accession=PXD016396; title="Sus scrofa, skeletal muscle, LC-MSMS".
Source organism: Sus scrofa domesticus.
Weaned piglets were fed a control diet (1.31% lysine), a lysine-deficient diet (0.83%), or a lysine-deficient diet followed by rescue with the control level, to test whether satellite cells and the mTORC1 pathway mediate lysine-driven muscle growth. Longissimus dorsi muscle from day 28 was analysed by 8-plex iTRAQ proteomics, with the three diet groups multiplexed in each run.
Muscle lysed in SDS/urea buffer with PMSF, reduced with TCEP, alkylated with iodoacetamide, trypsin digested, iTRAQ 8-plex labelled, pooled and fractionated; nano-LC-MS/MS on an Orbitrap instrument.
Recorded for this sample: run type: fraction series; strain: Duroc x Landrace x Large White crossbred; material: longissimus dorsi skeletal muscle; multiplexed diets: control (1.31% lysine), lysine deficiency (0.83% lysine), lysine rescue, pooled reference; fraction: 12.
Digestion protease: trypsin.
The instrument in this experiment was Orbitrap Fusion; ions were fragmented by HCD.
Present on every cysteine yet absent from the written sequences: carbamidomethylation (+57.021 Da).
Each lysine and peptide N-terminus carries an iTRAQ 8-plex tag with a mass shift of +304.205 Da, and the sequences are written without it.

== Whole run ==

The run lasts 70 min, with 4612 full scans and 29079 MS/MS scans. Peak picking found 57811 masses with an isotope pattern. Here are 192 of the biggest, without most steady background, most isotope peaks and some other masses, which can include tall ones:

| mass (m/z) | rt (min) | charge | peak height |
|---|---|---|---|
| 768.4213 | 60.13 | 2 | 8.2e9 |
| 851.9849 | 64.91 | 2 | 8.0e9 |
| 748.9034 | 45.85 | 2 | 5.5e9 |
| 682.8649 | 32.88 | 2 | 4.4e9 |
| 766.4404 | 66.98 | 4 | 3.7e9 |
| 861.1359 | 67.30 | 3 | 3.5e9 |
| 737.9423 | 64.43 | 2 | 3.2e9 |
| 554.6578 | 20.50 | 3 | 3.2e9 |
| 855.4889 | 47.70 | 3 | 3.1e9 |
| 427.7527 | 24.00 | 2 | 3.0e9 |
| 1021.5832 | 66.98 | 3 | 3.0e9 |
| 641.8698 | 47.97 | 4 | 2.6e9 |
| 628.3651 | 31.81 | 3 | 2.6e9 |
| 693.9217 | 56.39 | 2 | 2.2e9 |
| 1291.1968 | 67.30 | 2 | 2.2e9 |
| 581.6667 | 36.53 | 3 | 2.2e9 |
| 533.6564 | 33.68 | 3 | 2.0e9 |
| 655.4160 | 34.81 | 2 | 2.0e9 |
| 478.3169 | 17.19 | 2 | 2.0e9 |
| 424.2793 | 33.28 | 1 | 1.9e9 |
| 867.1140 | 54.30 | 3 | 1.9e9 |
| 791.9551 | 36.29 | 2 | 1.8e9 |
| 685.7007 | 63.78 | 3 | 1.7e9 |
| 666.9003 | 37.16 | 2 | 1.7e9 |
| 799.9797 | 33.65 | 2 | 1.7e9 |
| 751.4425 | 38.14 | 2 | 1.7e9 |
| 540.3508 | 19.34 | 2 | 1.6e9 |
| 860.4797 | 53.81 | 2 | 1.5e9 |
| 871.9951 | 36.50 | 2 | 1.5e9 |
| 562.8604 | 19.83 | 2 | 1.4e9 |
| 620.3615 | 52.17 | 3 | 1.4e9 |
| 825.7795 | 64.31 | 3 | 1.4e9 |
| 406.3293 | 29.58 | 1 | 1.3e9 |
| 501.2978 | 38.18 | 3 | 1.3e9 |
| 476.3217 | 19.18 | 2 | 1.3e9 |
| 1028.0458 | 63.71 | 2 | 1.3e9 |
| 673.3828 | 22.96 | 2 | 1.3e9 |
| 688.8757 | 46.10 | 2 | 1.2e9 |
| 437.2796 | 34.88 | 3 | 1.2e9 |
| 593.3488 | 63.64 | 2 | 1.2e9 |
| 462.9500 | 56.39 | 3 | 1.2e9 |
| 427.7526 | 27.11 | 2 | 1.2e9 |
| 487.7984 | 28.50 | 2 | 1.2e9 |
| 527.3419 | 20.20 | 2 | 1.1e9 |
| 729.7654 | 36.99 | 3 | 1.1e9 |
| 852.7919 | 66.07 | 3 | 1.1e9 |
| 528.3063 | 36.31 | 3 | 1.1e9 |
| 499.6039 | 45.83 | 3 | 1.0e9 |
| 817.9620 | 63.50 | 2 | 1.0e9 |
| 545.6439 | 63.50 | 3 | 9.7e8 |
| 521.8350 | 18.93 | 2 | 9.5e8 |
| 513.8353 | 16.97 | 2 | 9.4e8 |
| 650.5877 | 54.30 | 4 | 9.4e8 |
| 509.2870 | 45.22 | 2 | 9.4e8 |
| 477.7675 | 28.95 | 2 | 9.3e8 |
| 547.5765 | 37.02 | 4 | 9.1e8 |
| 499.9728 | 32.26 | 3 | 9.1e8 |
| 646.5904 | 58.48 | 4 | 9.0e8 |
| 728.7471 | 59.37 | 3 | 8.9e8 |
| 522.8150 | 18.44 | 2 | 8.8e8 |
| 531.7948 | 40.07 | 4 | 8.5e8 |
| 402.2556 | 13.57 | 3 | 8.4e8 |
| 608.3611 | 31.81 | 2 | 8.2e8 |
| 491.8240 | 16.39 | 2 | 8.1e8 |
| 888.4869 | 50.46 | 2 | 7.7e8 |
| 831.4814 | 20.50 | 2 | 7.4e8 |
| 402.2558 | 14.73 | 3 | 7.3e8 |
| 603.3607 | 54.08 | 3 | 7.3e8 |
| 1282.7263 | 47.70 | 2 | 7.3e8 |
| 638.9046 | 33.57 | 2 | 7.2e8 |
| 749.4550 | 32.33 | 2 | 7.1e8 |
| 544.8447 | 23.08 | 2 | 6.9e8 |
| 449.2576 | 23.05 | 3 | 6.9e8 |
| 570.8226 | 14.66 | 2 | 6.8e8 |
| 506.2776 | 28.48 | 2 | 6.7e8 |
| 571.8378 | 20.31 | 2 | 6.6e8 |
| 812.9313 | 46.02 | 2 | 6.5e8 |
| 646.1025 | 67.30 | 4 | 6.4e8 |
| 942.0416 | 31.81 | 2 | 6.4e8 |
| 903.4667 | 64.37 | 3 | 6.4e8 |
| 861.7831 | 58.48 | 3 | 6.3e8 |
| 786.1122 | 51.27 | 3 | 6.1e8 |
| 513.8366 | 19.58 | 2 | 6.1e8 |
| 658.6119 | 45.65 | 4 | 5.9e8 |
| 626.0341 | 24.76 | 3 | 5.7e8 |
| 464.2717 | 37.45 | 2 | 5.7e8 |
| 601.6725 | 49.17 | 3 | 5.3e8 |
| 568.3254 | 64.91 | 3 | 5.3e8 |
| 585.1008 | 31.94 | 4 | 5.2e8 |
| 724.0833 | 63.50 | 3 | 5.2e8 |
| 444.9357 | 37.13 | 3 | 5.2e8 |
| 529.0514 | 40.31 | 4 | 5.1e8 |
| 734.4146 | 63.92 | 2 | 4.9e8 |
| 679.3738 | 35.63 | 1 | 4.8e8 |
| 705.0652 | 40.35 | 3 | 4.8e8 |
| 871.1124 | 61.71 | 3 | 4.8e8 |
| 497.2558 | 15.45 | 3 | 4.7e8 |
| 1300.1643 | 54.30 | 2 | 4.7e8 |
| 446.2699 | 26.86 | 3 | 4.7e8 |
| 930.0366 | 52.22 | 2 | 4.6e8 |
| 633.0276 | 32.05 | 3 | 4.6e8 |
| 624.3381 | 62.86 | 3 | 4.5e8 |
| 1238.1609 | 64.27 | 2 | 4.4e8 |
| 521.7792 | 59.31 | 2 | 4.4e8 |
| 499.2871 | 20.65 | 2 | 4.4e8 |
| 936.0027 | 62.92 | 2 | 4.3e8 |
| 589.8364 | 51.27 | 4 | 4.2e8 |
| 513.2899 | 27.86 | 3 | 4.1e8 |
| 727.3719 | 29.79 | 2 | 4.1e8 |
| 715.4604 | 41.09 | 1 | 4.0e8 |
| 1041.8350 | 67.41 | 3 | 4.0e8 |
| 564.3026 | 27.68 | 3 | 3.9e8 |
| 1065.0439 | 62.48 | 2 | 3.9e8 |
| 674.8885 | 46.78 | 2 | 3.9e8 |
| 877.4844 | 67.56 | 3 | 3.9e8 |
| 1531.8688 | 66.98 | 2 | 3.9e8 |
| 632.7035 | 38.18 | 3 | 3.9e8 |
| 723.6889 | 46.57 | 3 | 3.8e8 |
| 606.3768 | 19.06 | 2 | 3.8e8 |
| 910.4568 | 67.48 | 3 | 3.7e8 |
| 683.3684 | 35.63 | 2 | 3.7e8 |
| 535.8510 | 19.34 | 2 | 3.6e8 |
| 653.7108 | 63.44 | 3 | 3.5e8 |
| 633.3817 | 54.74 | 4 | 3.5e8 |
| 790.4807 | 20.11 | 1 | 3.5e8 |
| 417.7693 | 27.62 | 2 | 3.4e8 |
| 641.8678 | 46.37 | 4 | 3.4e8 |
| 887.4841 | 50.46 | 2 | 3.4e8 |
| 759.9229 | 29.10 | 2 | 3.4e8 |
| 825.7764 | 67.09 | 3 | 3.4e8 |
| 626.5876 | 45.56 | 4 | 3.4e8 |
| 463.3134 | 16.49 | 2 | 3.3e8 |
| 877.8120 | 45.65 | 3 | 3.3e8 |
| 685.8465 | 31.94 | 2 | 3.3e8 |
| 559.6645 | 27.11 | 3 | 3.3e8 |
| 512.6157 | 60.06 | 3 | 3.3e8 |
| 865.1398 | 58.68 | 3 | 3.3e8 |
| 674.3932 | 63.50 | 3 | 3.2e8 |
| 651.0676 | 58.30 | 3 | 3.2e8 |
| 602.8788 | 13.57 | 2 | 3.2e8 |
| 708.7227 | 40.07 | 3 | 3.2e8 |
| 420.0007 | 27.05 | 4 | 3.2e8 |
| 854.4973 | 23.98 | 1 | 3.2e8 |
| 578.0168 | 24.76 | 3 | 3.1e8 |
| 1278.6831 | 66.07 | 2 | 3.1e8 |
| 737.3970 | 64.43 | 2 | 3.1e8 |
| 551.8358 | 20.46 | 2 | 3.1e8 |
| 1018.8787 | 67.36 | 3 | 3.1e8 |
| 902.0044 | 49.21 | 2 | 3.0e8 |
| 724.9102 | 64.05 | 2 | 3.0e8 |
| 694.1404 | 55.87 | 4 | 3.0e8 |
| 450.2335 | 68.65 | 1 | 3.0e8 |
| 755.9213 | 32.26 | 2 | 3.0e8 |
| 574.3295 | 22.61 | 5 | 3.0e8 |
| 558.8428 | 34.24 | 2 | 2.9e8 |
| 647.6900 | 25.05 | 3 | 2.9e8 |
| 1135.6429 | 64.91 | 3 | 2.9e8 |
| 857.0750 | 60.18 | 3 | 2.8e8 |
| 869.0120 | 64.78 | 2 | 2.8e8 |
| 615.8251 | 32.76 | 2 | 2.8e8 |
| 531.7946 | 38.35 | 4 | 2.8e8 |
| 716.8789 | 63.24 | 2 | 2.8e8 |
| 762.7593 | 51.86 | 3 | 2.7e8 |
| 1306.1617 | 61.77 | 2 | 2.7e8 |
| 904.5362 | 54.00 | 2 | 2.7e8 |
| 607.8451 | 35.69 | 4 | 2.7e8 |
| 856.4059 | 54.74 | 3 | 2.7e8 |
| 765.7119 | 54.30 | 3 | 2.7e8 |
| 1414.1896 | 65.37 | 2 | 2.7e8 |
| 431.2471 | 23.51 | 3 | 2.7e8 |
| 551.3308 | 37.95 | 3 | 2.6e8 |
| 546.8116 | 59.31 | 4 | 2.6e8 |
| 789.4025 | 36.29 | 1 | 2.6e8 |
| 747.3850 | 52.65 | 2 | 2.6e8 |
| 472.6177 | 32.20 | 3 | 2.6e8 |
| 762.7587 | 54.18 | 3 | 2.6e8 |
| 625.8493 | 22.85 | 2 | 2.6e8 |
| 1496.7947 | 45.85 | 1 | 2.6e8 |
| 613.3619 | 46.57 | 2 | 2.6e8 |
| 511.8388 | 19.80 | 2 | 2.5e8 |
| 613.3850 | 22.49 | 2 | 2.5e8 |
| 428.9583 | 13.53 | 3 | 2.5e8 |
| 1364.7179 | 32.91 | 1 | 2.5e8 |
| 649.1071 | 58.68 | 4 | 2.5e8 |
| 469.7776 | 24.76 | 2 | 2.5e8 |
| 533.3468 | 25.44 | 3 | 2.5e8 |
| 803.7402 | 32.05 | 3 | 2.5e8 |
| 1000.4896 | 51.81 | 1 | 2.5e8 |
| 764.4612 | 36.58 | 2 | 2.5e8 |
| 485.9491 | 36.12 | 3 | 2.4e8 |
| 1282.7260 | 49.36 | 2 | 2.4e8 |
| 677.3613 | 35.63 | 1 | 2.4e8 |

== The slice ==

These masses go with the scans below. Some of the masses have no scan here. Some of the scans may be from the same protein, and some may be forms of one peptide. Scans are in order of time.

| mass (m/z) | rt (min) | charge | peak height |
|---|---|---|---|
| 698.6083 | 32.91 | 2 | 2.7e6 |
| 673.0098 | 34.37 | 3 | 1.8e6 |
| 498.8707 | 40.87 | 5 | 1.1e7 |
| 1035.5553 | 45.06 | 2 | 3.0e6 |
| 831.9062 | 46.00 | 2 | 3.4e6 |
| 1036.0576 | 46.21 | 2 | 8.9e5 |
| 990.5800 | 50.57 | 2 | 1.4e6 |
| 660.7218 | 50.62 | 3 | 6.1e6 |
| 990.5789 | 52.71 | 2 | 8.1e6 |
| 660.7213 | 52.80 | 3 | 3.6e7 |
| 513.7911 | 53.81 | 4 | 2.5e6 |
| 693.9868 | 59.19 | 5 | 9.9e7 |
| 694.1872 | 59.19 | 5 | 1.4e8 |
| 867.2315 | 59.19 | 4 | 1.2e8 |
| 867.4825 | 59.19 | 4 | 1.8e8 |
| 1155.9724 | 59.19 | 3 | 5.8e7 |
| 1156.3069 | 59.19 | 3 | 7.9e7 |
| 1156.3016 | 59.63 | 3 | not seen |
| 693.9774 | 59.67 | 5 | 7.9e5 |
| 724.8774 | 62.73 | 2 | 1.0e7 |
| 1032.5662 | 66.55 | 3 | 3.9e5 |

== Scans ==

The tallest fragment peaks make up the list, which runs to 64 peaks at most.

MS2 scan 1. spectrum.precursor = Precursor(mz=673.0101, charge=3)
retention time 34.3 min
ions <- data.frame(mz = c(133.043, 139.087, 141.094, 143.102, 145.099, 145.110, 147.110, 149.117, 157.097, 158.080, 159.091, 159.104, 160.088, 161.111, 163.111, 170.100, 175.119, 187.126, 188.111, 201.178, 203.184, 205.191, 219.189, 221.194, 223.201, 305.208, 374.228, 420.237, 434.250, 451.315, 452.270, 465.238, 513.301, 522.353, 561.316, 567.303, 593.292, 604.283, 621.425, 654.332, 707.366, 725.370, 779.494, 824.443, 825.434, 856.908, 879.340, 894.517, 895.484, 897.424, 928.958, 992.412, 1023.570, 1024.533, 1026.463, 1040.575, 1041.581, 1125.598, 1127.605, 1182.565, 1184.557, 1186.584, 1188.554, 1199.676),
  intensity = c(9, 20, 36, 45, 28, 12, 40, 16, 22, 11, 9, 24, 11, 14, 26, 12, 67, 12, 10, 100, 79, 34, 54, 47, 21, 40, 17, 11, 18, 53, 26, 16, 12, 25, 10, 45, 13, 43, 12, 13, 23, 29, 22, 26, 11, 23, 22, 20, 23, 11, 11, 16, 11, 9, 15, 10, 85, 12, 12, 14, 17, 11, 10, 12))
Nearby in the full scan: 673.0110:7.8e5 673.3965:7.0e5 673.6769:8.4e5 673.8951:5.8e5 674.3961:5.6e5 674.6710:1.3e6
Hits:
  CQKICDQWDR (good)
Protein: F-actin cross-linking protein (ACTN2, F1RHL9)
Assigned peaks: 175.119 [y1+]; 604.283 [y4+]; 879.340 [y6+]; 992.412 [y7+]; 465.238 [b1+]; 593.292 [b2+]; 513.301 [b3++]; 707.366 [b6++]; 133.043 [imm. C(cam)]; 159.091 [imm. W]; 305.208 [cleaved tag]

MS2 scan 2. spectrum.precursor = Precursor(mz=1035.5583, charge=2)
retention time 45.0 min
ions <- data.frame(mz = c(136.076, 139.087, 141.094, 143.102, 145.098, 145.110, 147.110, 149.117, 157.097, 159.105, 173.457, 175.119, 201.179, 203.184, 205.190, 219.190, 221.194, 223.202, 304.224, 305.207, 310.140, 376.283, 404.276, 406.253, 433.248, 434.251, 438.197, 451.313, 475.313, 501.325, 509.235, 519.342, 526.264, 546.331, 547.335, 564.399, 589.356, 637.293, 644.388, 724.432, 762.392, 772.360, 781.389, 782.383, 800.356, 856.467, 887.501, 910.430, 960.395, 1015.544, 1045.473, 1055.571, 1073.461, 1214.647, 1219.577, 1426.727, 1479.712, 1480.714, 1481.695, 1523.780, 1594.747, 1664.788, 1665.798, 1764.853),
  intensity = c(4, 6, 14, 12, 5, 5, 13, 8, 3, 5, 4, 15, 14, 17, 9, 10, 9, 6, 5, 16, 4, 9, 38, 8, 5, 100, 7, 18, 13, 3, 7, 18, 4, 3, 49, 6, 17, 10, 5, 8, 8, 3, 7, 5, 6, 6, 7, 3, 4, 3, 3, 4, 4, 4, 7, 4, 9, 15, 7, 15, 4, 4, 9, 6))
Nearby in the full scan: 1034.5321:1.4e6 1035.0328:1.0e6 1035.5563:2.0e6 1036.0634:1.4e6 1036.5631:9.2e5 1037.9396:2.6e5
Hits:
  ELPPDQAQYCIK (firm)
Protein: F-actin cross-linking protein (ACTN2, F1RHL9)
Assigned peaks: 451.313 [y1+]; 564.399 [y2+]; 724.432 [y3+]; 887.501 [y4+]; 1015.544 [y5+]; 1214.647 [y7+]; 1426.727 [y9+]; 1523.780 [y10+]; 762.392 [y10++]; 434.251 [b1+]; 547.335 [b2+]; 644.388 [b3+]; 856.467 [b5+]; 1055.571 [b7+]; 406.253 [a1+]; 519.342 [a2+]; 310.140 [int(PPD)]; 438.197 [int(PPDQ)]; 509.235 [int(PPDQA)]; 637.293 [int(PPDQAQ)]; 136.076 [imm. Y]

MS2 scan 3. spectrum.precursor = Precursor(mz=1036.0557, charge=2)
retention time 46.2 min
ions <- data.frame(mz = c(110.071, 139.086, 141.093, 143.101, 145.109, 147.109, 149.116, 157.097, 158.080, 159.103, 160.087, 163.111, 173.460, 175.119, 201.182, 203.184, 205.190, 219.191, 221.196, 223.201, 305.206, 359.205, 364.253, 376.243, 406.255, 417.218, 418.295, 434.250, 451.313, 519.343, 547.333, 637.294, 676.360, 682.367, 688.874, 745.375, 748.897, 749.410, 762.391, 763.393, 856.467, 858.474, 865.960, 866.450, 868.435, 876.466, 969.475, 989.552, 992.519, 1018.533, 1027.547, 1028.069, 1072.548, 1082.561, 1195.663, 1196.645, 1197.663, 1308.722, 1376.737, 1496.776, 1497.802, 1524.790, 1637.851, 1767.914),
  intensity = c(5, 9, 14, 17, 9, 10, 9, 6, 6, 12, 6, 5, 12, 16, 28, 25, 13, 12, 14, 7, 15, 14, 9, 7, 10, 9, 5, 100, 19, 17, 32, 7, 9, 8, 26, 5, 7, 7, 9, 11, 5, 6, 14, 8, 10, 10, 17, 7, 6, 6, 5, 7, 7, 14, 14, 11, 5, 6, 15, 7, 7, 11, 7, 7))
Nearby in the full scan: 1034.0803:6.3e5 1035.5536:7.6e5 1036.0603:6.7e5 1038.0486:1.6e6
Hits:
  ELPPDQAQYCIK as its M+1 isotope (speculative)
Protein: F-actin cross-linking protein (ACTN2, F1RHL9), if the peptide is right
Assigned peaks: 451.313 [y1+]; 762.391 [y10++]; 434.250 [b1+]; 547.333 [b2+]; 856.467 [b5+]; 406.255 [a1+]; 519.343 [a2+]

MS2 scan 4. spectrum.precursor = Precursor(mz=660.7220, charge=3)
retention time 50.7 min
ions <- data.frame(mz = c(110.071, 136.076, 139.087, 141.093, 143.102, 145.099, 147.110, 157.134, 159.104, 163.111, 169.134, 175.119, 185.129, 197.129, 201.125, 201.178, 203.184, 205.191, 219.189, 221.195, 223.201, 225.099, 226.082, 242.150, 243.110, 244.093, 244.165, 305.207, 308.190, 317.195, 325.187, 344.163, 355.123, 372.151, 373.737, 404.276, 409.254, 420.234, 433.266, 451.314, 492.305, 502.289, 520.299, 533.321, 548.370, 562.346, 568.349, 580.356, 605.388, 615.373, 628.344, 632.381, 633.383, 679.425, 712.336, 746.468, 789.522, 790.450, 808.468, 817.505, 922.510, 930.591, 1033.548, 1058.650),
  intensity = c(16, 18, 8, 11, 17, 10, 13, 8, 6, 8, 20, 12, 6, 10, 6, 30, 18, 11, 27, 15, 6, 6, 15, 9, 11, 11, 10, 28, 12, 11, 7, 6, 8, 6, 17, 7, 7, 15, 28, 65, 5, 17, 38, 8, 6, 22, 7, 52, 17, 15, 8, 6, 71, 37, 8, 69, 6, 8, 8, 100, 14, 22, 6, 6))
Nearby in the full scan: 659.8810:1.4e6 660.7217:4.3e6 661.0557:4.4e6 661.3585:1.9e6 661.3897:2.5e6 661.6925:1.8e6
Hits:
  QSILAIQNEVEK (firm)
Protein: F-actin cross-linking protein (ACTN2, F1RHL9)
Assigned peaks: 451.314 [y1+]; 580.356 [y2+]; 679.425 [y3+]; 808.468 [y4+]; 922.510 [y5+]; 433.266 [b1+]; 520.299 [b2+]; 633.383 [b3+]; 746.468 [b4+]; 817.505 [b5+]; 930.591 [b6+]; 1058.650 [b7+]; 562.346 [y2-H2O+]; 790.450 [y4-H2O+]; 1033.548 [y6-NH3+]; 502.289 [b2-H2O+]; 615.373 [b3-H2O+]; 492.305 [a2+]; 605.388 [a3+]; 157.134 [int(LA-CO)]; 185.129 [int(LA)]; 226.082 [int(NE-H2O)]; 242.150 [int(IQ)]; 243.110 [int(QN)]; 244.093 [int(NE)]; 372.151 [int(QNE)]

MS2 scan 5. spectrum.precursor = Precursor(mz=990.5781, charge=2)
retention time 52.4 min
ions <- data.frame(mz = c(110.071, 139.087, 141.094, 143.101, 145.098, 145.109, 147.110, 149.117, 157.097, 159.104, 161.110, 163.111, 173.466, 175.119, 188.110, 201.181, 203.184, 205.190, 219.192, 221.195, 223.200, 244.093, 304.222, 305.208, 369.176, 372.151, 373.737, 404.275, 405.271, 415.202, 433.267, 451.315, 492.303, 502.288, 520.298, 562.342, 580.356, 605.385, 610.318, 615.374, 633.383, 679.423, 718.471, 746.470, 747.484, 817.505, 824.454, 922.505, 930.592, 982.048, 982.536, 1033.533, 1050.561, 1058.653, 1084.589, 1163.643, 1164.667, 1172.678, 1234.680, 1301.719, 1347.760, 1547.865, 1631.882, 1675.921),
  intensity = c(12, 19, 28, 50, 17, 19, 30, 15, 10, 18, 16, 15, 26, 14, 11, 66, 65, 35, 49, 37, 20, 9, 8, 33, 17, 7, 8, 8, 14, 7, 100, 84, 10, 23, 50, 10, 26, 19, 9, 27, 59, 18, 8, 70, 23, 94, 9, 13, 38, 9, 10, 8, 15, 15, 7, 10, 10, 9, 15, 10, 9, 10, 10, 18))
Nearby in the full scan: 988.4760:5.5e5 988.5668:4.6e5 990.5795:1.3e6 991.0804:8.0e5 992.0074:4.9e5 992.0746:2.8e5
The same neutral mass as scan 4, in a different charge state, but 2 min later. Recurring here: scan 4's b4+, b5+, b6+, b7+, y1+, y2+, y3+ and y5+.
Hits:
  QSILAIQNEVEK (firm)
Protein: F-actin cross-linking protein (ACTN2, F1RHL9)
Assigned peaks: 451.315 [y1+]; 580.356 [y2+]; 679.423 [y3+]; 922.505 [y5+]; 1050.561 [y6+]; 1163.643 [y7+]; 1234.680 [y8+]; 1347.760 [y9+]; 1547.865 [y11+]; 433.267 [b1+]; 520.298 [b2+]; 633.383 [b3+]; 746.470 [b4+]; 817.505 [b5+]; 930.592 [b6+]; 1058.653 [b7+]; 1172.678 [b8+]; 1301.719 [b9+]; 562.342 [y2-H2O+]; 1033.533 [y6-NH3+]; 502.288 [b2-H2O+]; 615.374 [b3-H2O+]; 405.271 [a1+]; 492.303 [a2+]; 605.385 [a3+]; 718.471 [a4+]; 982.048 [p-NH3++]; 305.208 [cleaved tag]

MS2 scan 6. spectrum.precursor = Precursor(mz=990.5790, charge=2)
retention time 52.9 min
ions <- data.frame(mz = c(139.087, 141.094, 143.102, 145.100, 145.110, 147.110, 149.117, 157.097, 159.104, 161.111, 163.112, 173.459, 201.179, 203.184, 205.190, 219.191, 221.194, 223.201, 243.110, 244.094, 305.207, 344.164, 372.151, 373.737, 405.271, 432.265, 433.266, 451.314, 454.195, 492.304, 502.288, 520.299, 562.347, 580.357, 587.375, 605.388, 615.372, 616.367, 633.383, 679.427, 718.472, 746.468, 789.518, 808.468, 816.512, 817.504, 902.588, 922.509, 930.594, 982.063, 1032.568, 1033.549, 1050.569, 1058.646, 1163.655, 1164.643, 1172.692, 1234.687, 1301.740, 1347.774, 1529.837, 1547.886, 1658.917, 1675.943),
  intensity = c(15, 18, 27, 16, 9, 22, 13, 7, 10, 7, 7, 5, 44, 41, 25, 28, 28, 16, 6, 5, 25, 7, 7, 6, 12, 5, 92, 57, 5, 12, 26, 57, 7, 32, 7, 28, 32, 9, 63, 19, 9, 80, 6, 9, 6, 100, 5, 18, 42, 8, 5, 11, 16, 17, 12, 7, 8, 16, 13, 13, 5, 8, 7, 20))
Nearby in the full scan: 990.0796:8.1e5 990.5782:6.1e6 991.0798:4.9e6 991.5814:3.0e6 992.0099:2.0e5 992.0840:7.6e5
Same neutral mass as scan 4, in a different charge state, but 2 min later. The peaks in common include scan 4's b5+, b6+, b7+, y1+, y2+, y3+, y4+ and y5+.
Hits:
  QSILAIQNEVEK (firm)
Protein: F-actin cross-linking protein (ACTN2, F1RHL9)
Assigned peaks: 451.314 [y1+]; 580.357 [y2+]; 679.427 [y3+]; 808.468 [y4+]; 922.509 [y5+]; 1050.569 [y6+]; 1163.655 [y7+]; 1234.687 [y8+]; 1347.774 [y9+]; 1547.886 [y11+]; 433.266 [b1+]; 520.299 [b2+]; 633.383 [b3+]; 746.468 [b4+]; 817.504 [b5+]; 930.594 [b6+]; 1058.646 [b7+]; 1172.692 [b8+]; 1301.740 [b9+]; 1529.837 [b11+]; 562.347 [y2-H2O+]; 1032.568 [y6-H2O+]; 1033.549 [y6-NH3+]; 502.288 [b2-H2O+]; 615.372 [b3-H2O+]; 405.271 [a1+]; 492.304 [a2+]; 605.388 [a3+]; 718.472 [a4+]; 902.588 [a6+]; 982.063 [p-NH3++]; 243.110 [int(QN)]; 244.094 [int(NE)]; 372.151 [int(QNE)]

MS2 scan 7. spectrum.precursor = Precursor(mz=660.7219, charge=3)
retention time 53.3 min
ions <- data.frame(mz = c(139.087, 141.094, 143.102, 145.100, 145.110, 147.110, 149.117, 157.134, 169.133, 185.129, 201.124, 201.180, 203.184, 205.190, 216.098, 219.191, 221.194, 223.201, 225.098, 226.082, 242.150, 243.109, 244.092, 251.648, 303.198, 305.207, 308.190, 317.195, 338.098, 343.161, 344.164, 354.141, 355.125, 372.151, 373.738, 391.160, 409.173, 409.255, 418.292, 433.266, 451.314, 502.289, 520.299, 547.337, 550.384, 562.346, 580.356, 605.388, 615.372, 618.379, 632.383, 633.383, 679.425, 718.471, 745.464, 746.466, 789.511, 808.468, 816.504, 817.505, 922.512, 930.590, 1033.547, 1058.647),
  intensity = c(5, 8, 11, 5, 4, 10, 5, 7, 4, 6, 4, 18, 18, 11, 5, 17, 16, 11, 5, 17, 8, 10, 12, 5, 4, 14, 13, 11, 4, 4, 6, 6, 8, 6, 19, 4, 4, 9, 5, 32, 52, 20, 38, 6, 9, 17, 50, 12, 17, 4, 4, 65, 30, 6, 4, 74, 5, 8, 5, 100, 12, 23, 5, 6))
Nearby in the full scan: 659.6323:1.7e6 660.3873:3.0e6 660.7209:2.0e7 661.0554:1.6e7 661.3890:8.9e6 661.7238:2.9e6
Same precursor as scan 4, but 3 min later. Shared peaks include scan 4's b5+, b6+, b7+, y1+, y2+, y3+, y4+ and y5+.
Hits:
  QSILAIQNEVEK (firm)
Protein: F-actin cross-linking protein (ACTN2, F1RHL9)
Assigned peaks: 451.314 [y1+]; 580.356 [y2+]; 679.425 [y3+]; 808.468 [y4+]; 922.512 [y5+]; 433.266 [b1+]; 520.299 [b2+]; 633.383 [b3+]; 746.466 [b4+]; 817.505 [b5+]; 930.590 [b6+]; 1058.647 [b7+]; 562.346 [y2-H2O+]; 1033.547 [y6-NH3+]; 502.289 [b2-H2O+]; 615.372 [b3-H2O+]; 605.388 [a3+]; 718.471 [a4+]; 789.511 [a5+]; 157.134 [int(LA-CO)]; 185.129 [int(LA)]; 201.124 [int(SI)]; 216.098 [int(NE-CO)]; 226.082 [int(NE-H2O)]; 242.150 [int(IQ)]; 243.109 [int(QN)]; 244.092 [int(NE)]; 343.161 [int(NEV)]; 354.141 [int(QNE-H2O)]; 372.151 [int(QNE)]

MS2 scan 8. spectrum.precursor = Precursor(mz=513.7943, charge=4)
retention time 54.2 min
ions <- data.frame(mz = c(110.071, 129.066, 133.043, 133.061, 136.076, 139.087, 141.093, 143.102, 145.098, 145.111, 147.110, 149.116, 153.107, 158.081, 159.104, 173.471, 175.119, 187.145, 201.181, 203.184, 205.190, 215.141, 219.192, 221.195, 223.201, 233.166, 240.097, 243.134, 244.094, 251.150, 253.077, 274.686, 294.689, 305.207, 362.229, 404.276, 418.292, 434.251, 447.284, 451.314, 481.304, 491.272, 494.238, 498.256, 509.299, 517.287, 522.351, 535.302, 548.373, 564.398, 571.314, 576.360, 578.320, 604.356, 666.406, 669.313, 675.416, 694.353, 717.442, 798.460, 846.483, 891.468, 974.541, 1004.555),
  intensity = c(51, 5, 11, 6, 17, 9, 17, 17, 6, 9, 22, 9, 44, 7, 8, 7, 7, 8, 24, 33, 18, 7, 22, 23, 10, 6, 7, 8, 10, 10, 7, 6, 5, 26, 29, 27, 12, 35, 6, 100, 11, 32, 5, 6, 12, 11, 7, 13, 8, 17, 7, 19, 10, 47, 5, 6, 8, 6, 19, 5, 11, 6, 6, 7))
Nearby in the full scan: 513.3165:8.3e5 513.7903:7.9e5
Hits:
  ETIDQLHLEFAK (firm)
Protein: F-actin cross-linking protein (ACTN2, F1RHL9)
Assigned peaks: 451.314 [y1+]; 522.351 [y2+]; 798.460 [y4+]; 434.251 [b1+]; 535.302 [b2+]; 891.468 [b5+]; 1004.555 [b6+]; 571.314 [b7++]; 517.287 [b2-H2O+]; 509.299 [p-H2O++++]; 110.071 [imm. H]

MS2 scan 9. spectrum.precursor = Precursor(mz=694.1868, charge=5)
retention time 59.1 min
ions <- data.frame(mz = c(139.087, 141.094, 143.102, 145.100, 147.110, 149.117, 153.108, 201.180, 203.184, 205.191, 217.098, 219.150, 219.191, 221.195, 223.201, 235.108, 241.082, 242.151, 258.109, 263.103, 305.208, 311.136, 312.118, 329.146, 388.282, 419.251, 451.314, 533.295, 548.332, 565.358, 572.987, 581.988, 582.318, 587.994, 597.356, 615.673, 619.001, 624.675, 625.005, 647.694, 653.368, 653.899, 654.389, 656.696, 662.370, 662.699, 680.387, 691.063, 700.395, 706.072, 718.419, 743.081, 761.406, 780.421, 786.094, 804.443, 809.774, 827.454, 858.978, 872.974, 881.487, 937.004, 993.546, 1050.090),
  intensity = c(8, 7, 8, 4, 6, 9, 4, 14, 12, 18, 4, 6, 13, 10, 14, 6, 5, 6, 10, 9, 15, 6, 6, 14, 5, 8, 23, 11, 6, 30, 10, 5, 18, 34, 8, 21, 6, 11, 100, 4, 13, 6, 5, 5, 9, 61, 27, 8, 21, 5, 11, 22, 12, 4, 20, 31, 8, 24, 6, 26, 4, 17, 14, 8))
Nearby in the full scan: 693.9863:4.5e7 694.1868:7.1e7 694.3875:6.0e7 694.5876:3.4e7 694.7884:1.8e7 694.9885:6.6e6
Hits:
  NNIDKLEGDHQLIQEALVFDNK as its M+1 isotope (firm)
Protein: F-actin cross-linking protein (ACTN2, F1RHL9)
Assigned peaks: 451.314 [y1+]; 565.358 [y2+]; 680.387 [y3+]; 827.454 [y4+]; 419.251 [b1+]; 533.295 [b2+]; 761.406 [b4+]; 597.356 [b5++]; 653.899 [b6++]; 718.419 [b7++]; 804.443 [b9++]; 872.974 [b10++]; 582.318 [b10+++]; 937.004 [b11++]; 625.005 [b11+++]; 993.546 [b12++]; 662.699 [b12+++]; 1050.090 [b13++]; 700.395 [b13+++]; 743.081 [b14+++]; 786.094 [b15+++]; 809.774 [b16+++]; 548.332 [y2-NH3+]; 662.370 [y3-H2O+]; 235.108 [int(FD-CO)]; 242.151 [int(QL)]; 258.109 [int(QE)]; 263.103 [int(FD)]; 311.136 [int(QEA-H2O)]; 329.146 [int(QEA)]

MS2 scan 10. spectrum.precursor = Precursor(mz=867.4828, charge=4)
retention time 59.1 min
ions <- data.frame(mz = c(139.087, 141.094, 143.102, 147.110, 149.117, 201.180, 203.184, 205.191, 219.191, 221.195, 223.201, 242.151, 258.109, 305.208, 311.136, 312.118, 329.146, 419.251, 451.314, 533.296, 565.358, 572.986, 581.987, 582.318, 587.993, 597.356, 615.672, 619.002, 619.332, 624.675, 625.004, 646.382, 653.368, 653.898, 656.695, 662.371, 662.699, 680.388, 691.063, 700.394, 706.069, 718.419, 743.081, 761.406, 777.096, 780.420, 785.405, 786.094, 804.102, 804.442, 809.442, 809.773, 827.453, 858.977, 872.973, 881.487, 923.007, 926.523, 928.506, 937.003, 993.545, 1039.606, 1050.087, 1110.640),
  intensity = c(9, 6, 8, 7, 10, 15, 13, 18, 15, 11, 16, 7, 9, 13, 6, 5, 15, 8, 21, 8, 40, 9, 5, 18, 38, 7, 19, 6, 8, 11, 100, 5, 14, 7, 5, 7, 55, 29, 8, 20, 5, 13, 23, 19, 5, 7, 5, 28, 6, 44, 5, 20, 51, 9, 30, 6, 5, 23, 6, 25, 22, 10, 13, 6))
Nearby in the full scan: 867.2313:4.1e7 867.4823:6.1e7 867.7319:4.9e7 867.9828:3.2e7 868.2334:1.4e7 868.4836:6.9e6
Hits:
  NNIDKLEGDHQLIQEALVFDNK as its M+1 isotope (firm)
Protein: F-actin cross-linking protein (ACTN2, F1RHL9)
Assigned peaks: 451.314 [y1+]; 565.358 [y2+]; 680.388 [y3+]; 827.453 [y4+]; 926.523 [y5+]; 1039.606 [y6+]; 1110.640 [y7+]; 419.251 [b1+]; 533.296 [b2+]; 646.382 [b3+]; 761.406 [b4+]; 597.356 [b5++]; 653.898 [b6++]; 718.419 [b7++]; 804.442 [b9++]; 872.973 [b10++]; 582.318 [b10+++]; 937.003 [b11++]; 625.004 [b11+++]; 993.545 [b12++]; 662.699 [b12+++]; 1050.087 [b13++]; 700.394 [b13+++]; 743.081 [b14+++]; 786.094 [b15+++]; 809.773 [b16+++]; 662.371 [y3-H2O+]; 809.442 [y4-H2O+]; 242.151 [int(QL)]; 258.109 [int(QE)]; 311.136 [int(QEA-H2O)]; 329.146 [int(QEA)]

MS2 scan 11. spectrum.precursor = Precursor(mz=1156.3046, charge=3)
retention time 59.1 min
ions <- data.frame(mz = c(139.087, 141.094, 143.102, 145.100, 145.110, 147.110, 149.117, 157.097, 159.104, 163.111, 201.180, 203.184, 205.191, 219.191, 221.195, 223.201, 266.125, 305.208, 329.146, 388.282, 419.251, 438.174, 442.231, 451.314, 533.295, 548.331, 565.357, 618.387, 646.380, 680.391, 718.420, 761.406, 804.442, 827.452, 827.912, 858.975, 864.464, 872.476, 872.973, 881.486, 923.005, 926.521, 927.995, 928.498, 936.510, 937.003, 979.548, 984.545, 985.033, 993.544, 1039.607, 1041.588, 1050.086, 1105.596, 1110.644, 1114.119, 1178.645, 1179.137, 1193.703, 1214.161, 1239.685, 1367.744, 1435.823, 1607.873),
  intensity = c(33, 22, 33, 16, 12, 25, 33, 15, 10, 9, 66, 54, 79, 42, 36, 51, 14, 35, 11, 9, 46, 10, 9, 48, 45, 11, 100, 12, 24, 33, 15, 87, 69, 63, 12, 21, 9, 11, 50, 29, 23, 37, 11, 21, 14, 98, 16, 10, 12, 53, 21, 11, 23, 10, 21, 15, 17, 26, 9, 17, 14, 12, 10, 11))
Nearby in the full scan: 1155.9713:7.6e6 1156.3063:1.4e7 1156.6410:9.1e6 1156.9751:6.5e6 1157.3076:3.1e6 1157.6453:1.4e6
Hits:
  NNIDKLEGDHQLIQEALVFDNK as its M+1 isotope (firm)
Protein: F-actin cross-linking protein (ACTN2, F1RHL9)
Assigned peaks: 451.314 [y1+]; 565.357 [y2+]; 680.391 [y3+]; 827.452 [y4+]; 926.521 [y5+]; 1039.607 [y6+]; 1110.644 [y7+]; 1239.685 [y8+]; 1367.744 [y9+]; 419.251 [b1+]; 533.295 [b2+]; 646.380 [b3+]; 761.406 [b4+]; 1193.703 [b5+]; 1435.823 [b7+]; 718.420 [b7++]; 1607.873 [b9+]; 804.442 [b9++]; 872.973 [b10++]; 937.003 [b11++]; 993.544 [b12++]; 1050.086 [b13++]; 1114.119 [b14++]; 1178.645 [b15++]; 1214.161 [b16++]; 548.331 [y2-NH3+]; 864.464 [b10-NH3++]; 927.995 [b11-H2O++]; 928.498 [b11-NH3++]; 984.545 [b12-H2O++]; 985.033 [b12-NH3++]; 1105.596 [b14-NH3++]; 618.387 [a3+]; 266.125 [int(HQ)]; 329.146 [int(QEA)]; 438.174 [int(GDHQ)]; 442.231 [int(IQEA)]; 1179.137 [b15++ 13C]

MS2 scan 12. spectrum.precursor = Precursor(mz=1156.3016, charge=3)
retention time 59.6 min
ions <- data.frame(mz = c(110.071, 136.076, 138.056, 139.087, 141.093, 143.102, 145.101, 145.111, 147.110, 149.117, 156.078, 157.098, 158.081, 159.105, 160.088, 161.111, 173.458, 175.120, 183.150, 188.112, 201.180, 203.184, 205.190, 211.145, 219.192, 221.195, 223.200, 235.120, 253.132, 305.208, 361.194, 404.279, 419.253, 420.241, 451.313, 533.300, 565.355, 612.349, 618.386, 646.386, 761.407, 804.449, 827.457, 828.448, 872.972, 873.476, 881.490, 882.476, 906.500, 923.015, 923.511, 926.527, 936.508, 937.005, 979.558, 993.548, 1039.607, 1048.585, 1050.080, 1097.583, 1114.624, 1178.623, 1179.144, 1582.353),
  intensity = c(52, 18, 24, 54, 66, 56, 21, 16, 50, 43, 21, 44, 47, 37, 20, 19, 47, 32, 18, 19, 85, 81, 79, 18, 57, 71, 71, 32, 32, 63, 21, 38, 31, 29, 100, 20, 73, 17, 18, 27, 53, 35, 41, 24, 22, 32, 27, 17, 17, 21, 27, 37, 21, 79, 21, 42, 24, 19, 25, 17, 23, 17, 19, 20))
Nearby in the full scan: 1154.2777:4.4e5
Hits:
  NNIDKLEGDHQLIQEALVFDNK as its M+1 isotope (good)
  NNIDKLEGDHQLIQ[+0.9840]EALVFDNK (speculative)
The 1 Da shift has two readings: isotope or deamidation.
Protein: F-actin cross-linking protein (ACTN2, F1RHL9)
Assigned peaks (best match): 451.313 [y1+]; 565.355 [y2+]; 827.457 [y4+]; 926.527 [y5+]; 1039.607 [y6+]; 419.253 [b1+]; 533.300 [b2+]; 646.386 [b3+]; 761.407 [b4+]; 804.449 [b9++]; 872.972 [b10++]; 937.005 [b11++]; 993.548 [b12++]; 1050.080 [b13++]; 1178.623 [b15++]; 618.386 [a3+]; 110.071 [imm. H]; 873.476 [b10++ 13C]

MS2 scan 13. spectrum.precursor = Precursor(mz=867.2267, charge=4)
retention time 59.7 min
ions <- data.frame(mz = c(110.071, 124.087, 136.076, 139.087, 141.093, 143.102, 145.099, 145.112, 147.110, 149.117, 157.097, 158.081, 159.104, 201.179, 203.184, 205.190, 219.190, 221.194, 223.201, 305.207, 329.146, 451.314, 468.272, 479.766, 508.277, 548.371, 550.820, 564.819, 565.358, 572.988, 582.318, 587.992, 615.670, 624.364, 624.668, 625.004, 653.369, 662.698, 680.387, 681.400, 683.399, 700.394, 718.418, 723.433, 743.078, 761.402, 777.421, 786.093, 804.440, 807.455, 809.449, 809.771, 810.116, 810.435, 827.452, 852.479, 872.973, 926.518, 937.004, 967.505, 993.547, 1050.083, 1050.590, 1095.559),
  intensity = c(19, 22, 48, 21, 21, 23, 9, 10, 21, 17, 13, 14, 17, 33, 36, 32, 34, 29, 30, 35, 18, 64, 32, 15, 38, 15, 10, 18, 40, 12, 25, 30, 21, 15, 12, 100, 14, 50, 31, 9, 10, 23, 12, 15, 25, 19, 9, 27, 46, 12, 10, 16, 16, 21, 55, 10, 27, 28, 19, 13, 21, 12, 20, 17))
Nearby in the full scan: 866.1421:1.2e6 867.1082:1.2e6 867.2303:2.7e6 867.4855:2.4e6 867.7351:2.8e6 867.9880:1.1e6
Hits:
  NNIDKLEGDHQLIQEALVFDNK (firm)
Protein: F-actin cross-linking protein (ACTN2, F1RHL9)
Assigned peaks: 451.314 [y1+]; 565.358 [y2+]; 680.387 [y3+]; 827.452 [y4+]; 926.518 [y5+]; 761.402 [b4+]; 718.418 [b7++]; 804.440 [b9++]; 872.973 [b10++]; 582.318 [b10+++]; 937.004 [b11++]; 625.004 [b11+++]; 993.547 [b12++]; 662.698 [b12+++]; 1050.083 [b13++]; 700.394 [b13+++]; 743.078 [b14+++]; 786.093 [b15+++]; 809.771 [b16+++]; 809.449 [y4-H2O+]; 810.435 [y4-NH3+]; 852.479 [y12-H2O++]; 329.146 [int(QEA)]; 110.071 [imm. H]; 1050.590 [b13++ 13C]

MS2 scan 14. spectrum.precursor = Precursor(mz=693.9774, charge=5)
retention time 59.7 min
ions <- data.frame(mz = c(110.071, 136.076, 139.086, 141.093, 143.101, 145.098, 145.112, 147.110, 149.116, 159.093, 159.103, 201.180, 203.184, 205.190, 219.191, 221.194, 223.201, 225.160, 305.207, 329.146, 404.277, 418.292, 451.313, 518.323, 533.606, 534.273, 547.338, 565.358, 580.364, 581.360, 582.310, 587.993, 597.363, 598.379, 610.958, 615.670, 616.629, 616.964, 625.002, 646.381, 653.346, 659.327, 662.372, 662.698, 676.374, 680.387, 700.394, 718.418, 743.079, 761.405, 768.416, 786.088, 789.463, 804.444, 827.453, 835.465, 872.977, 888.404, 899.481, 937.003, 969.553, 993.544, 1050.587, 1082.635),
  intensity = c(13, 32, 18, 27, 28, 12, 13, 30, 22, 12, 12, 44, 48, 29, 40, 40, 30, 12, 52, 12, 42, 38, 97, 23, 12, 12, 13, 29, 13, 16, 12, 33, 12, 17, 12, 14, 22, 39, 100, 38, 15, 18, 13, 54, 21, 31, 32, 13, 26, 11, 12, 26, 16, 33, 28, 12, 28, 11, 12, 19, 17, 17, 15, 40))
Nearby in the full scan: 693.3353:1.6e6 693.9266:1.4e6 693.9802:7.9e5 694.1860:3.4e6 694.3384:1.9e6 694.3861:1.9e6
Same neutral mass as scan 13, in a different charge state and at about the same time. Recurring here: scan 13's b12+++, b13+++, b14+++, b15+++, y1+, y2+, y3+ and y4+.
Hits:
  NNIDKLEGDHQLIQEALVFDNK (good)
Protein: F-actin cross-linking protein (ACTN2, F1RHL9)
Assigned peaks: 451.313 [y1+]; 565.358 [y2+]; 680.387 [y3+]; 827.453 [y4+]; 646.381 [b3+]; 761.405 [b4+]; 597.363 [b5++]; 718.418 [b7++]; 804.444 [b9++]; 872.977 [b10++]; 582.310 [b10+++]; 937.003 [b11++]; 625.002 [b11+++]; 993.544 [b12++]; 662.698 [b12+++]; 700.394 [b13+++]; 743.079 [b14+++]; 786.088 [b15+++]; 662.372 [y3-H2O+]; 329.146 [int(QEA)]; 110.071 [imm. H]

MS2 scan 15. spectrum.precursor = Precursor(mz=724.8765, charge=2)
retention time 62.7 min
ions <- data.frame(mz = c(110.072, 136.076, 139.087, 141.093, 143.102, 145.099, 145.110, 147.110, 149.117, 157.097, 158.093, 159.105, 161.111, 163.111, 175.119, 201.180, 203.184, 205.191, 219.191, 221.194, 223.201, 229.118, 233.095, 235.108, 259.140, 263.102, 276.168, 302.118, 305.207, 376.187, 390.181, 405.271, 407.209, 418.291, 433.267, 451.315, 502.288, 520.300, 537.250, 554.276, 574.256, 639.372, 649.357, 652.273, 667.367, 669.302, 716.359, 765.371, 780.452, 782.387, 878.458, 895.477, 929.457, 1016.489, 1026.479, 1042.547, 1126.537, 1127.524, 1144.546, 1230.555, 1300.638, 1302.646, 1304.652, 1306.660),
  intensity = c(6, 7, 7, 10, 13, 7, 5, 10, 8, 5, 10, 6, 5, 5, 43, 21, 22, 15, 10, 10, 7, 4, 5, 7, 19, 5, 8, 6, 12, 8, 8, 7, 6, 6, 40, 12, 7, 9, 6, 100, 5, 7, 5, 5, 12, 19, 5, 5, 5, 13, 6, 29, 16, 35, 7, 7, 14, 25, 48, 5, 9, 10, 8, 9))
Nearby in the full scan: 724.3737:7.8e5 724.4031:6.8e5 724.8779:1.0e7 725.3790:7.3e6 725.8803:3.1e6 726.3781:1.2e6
Hits:
  QSFIDFMTR (firm)
Protein: F-actin cross-linking protein (ACTN2, F1RHL9)
Assigned peaks: 175.119 [y1+]; 276.168 [y2+]; 407.209 [y3+]; 554.276 [y4+]; 669.302 [y5+]; 782.387 [y6+]; 929.457 [y7+]; 1016.489 [y8+]; 433.267 [b1+]; 520.300 [b2+]; 667.367 [b3+]; 780.452 [b4+]; 895.477 [b5+]; 1042.547 [b6+]; 158.093 [y1-NH3+]; 259.140 [y2-NH3+]; 390.181 [y3-NH3+]; 537.250 [y4-NH3+]; 652.273 [y5-NH3+]; 765.371 [y6-NH3+]; 502.288 [b2-H2O+]; 649.357 [b3-H2O+]; 878.458 [b5-NH3+]; 405.271 [a1+]; 639.372 [a3+]; 716.359 [p-NH3++]; 229.118 [int(ID)]; 233.095 [int(MT)]; 235.108 [int(SF)]; 263.102 [int(DF)]; 376.187 [int(FID)]

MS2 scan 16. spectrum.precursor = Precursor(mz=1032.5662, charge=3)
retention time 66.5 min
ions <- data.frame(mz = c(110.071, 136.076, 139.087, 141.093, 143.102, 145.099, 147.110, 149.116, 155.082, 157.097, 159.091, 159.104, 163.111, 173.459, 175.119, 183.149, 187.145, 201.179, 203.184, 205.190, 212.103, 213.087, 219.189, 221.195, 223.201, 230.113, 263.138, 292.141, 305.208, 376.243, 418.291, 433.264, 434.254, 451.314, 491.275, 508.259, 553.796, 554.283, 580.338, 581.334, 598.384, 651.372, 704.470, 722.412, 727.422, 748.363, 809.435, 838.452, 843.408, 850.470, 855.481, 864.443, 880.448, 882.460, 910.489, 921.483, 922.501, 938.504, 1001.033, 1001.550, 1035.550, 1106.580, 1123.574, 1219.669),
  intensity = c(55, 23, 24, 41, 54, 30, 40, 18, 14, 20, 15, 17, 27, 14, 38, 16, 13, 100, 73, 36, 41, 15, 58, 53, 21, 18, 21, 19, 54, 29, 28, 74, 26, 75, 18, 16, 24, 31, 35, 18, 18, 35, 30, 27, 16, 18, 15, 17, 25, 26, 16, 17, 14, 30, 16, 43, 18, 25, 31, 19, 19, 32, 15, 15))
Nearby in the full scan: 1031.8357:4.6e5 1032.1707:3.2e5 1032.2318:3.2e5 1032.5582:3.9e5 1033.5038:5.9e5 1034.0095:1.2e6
Hits:
  QFAAQANAIGPWIQNKMEEIAR as its M+1 isotope (good)
Protein: F-actin cross-linking protein (ACTN2, F1RHL9)
Assigned peaks: 175.119 [y1+]; 748.363 [y6+]; 938.504 [y13++]; 580.338 [b2+]; 651.372 [b3+]; 722.412 [b4+]; 850.470 [b5+]; 1035.550 [b7+]; 1106.580 [b8+]; 1219.669 [b9+]; 159.091 [imm. W]

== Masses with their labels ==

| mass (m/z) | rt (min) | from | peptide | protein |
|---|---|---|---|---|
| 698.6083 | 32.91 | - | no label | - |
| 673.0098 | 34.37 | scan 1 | CQKICDQWDR | ACTN2 |
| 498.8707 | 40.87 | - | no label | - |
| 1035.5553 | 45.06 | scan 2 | ELPPDQAQYCIK | ACTN2 |
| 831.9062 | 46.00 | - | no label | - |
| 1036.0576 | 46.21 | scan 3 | ELPPDQAQYCIK as its M+1 isotope (only a guess) | ACTN2, if the peptide is right |
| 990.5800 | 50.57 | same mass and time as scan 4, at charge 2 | QSILAIQNEVEK | ACTN2 |
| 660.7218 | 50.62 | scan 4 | QSILAIQNEVEK | ACTN2 |
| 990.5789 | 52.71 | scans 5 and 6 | QSILAIQNEVEK | ACTN2 |
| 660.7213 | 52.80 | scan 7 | QSILAIQNEVEK | ACTN2 |
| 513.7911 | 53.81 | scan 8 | ETIDQLHLEFAK | ACTN2 |
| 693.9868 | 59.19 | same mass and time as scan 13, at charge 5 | NNIDKLEGDHQLIQEALVFDNK | ACTN2 |
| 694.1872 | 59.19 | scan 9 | NNIDKLEGDHQLIQEALVFDNK as its M+1 isotope | ACTN2 |
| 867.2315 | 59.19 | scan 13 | NNIDKLEGDHQLIQEALVFDNK | ACTN2 |
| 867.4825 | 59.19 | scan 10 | NNIDKLEGDHQLIQEALVFDNK as its M+1 isotope | ACTN2 |
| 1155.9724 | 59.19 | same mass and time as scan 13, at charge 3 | NNIDKLEGDHQLIQEALVFDNK | ACTN2 |
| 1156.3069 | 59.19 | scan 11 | NNIDKLEGDHQLIQEALVFDNK as its M+1 isotope | ACTN2 |
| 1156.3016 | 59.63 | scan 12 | NNIDKLEGDHQLIQEALVFDNK as its M+1 isotope | ACTN2 |
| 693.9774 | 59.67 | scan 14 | NNIDKLEGDHQLIQEALVFDNK | ACTN2 |
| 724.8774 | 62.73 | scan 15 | QSFIDFMTR | ACTN2 |
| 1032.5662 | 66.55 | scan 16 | QFAAQANAIGPWIQNKMEEIAR as its M+1 isotope | ACTN2 |

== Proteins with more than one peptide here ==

- Scans 1, 2, 4, 5, 6, 7, 8, 9, 10, 11, 12, 13, 14, 15 and 16: 7 peptides of F-actin cross-linking protein (ACTN2, F1RHL9). These scans cover residues 483-492, 512-523, 573-584, 641-662, 690-711, 812-820 and 853-864 of its 894 residues. Scan 3 may belong here too.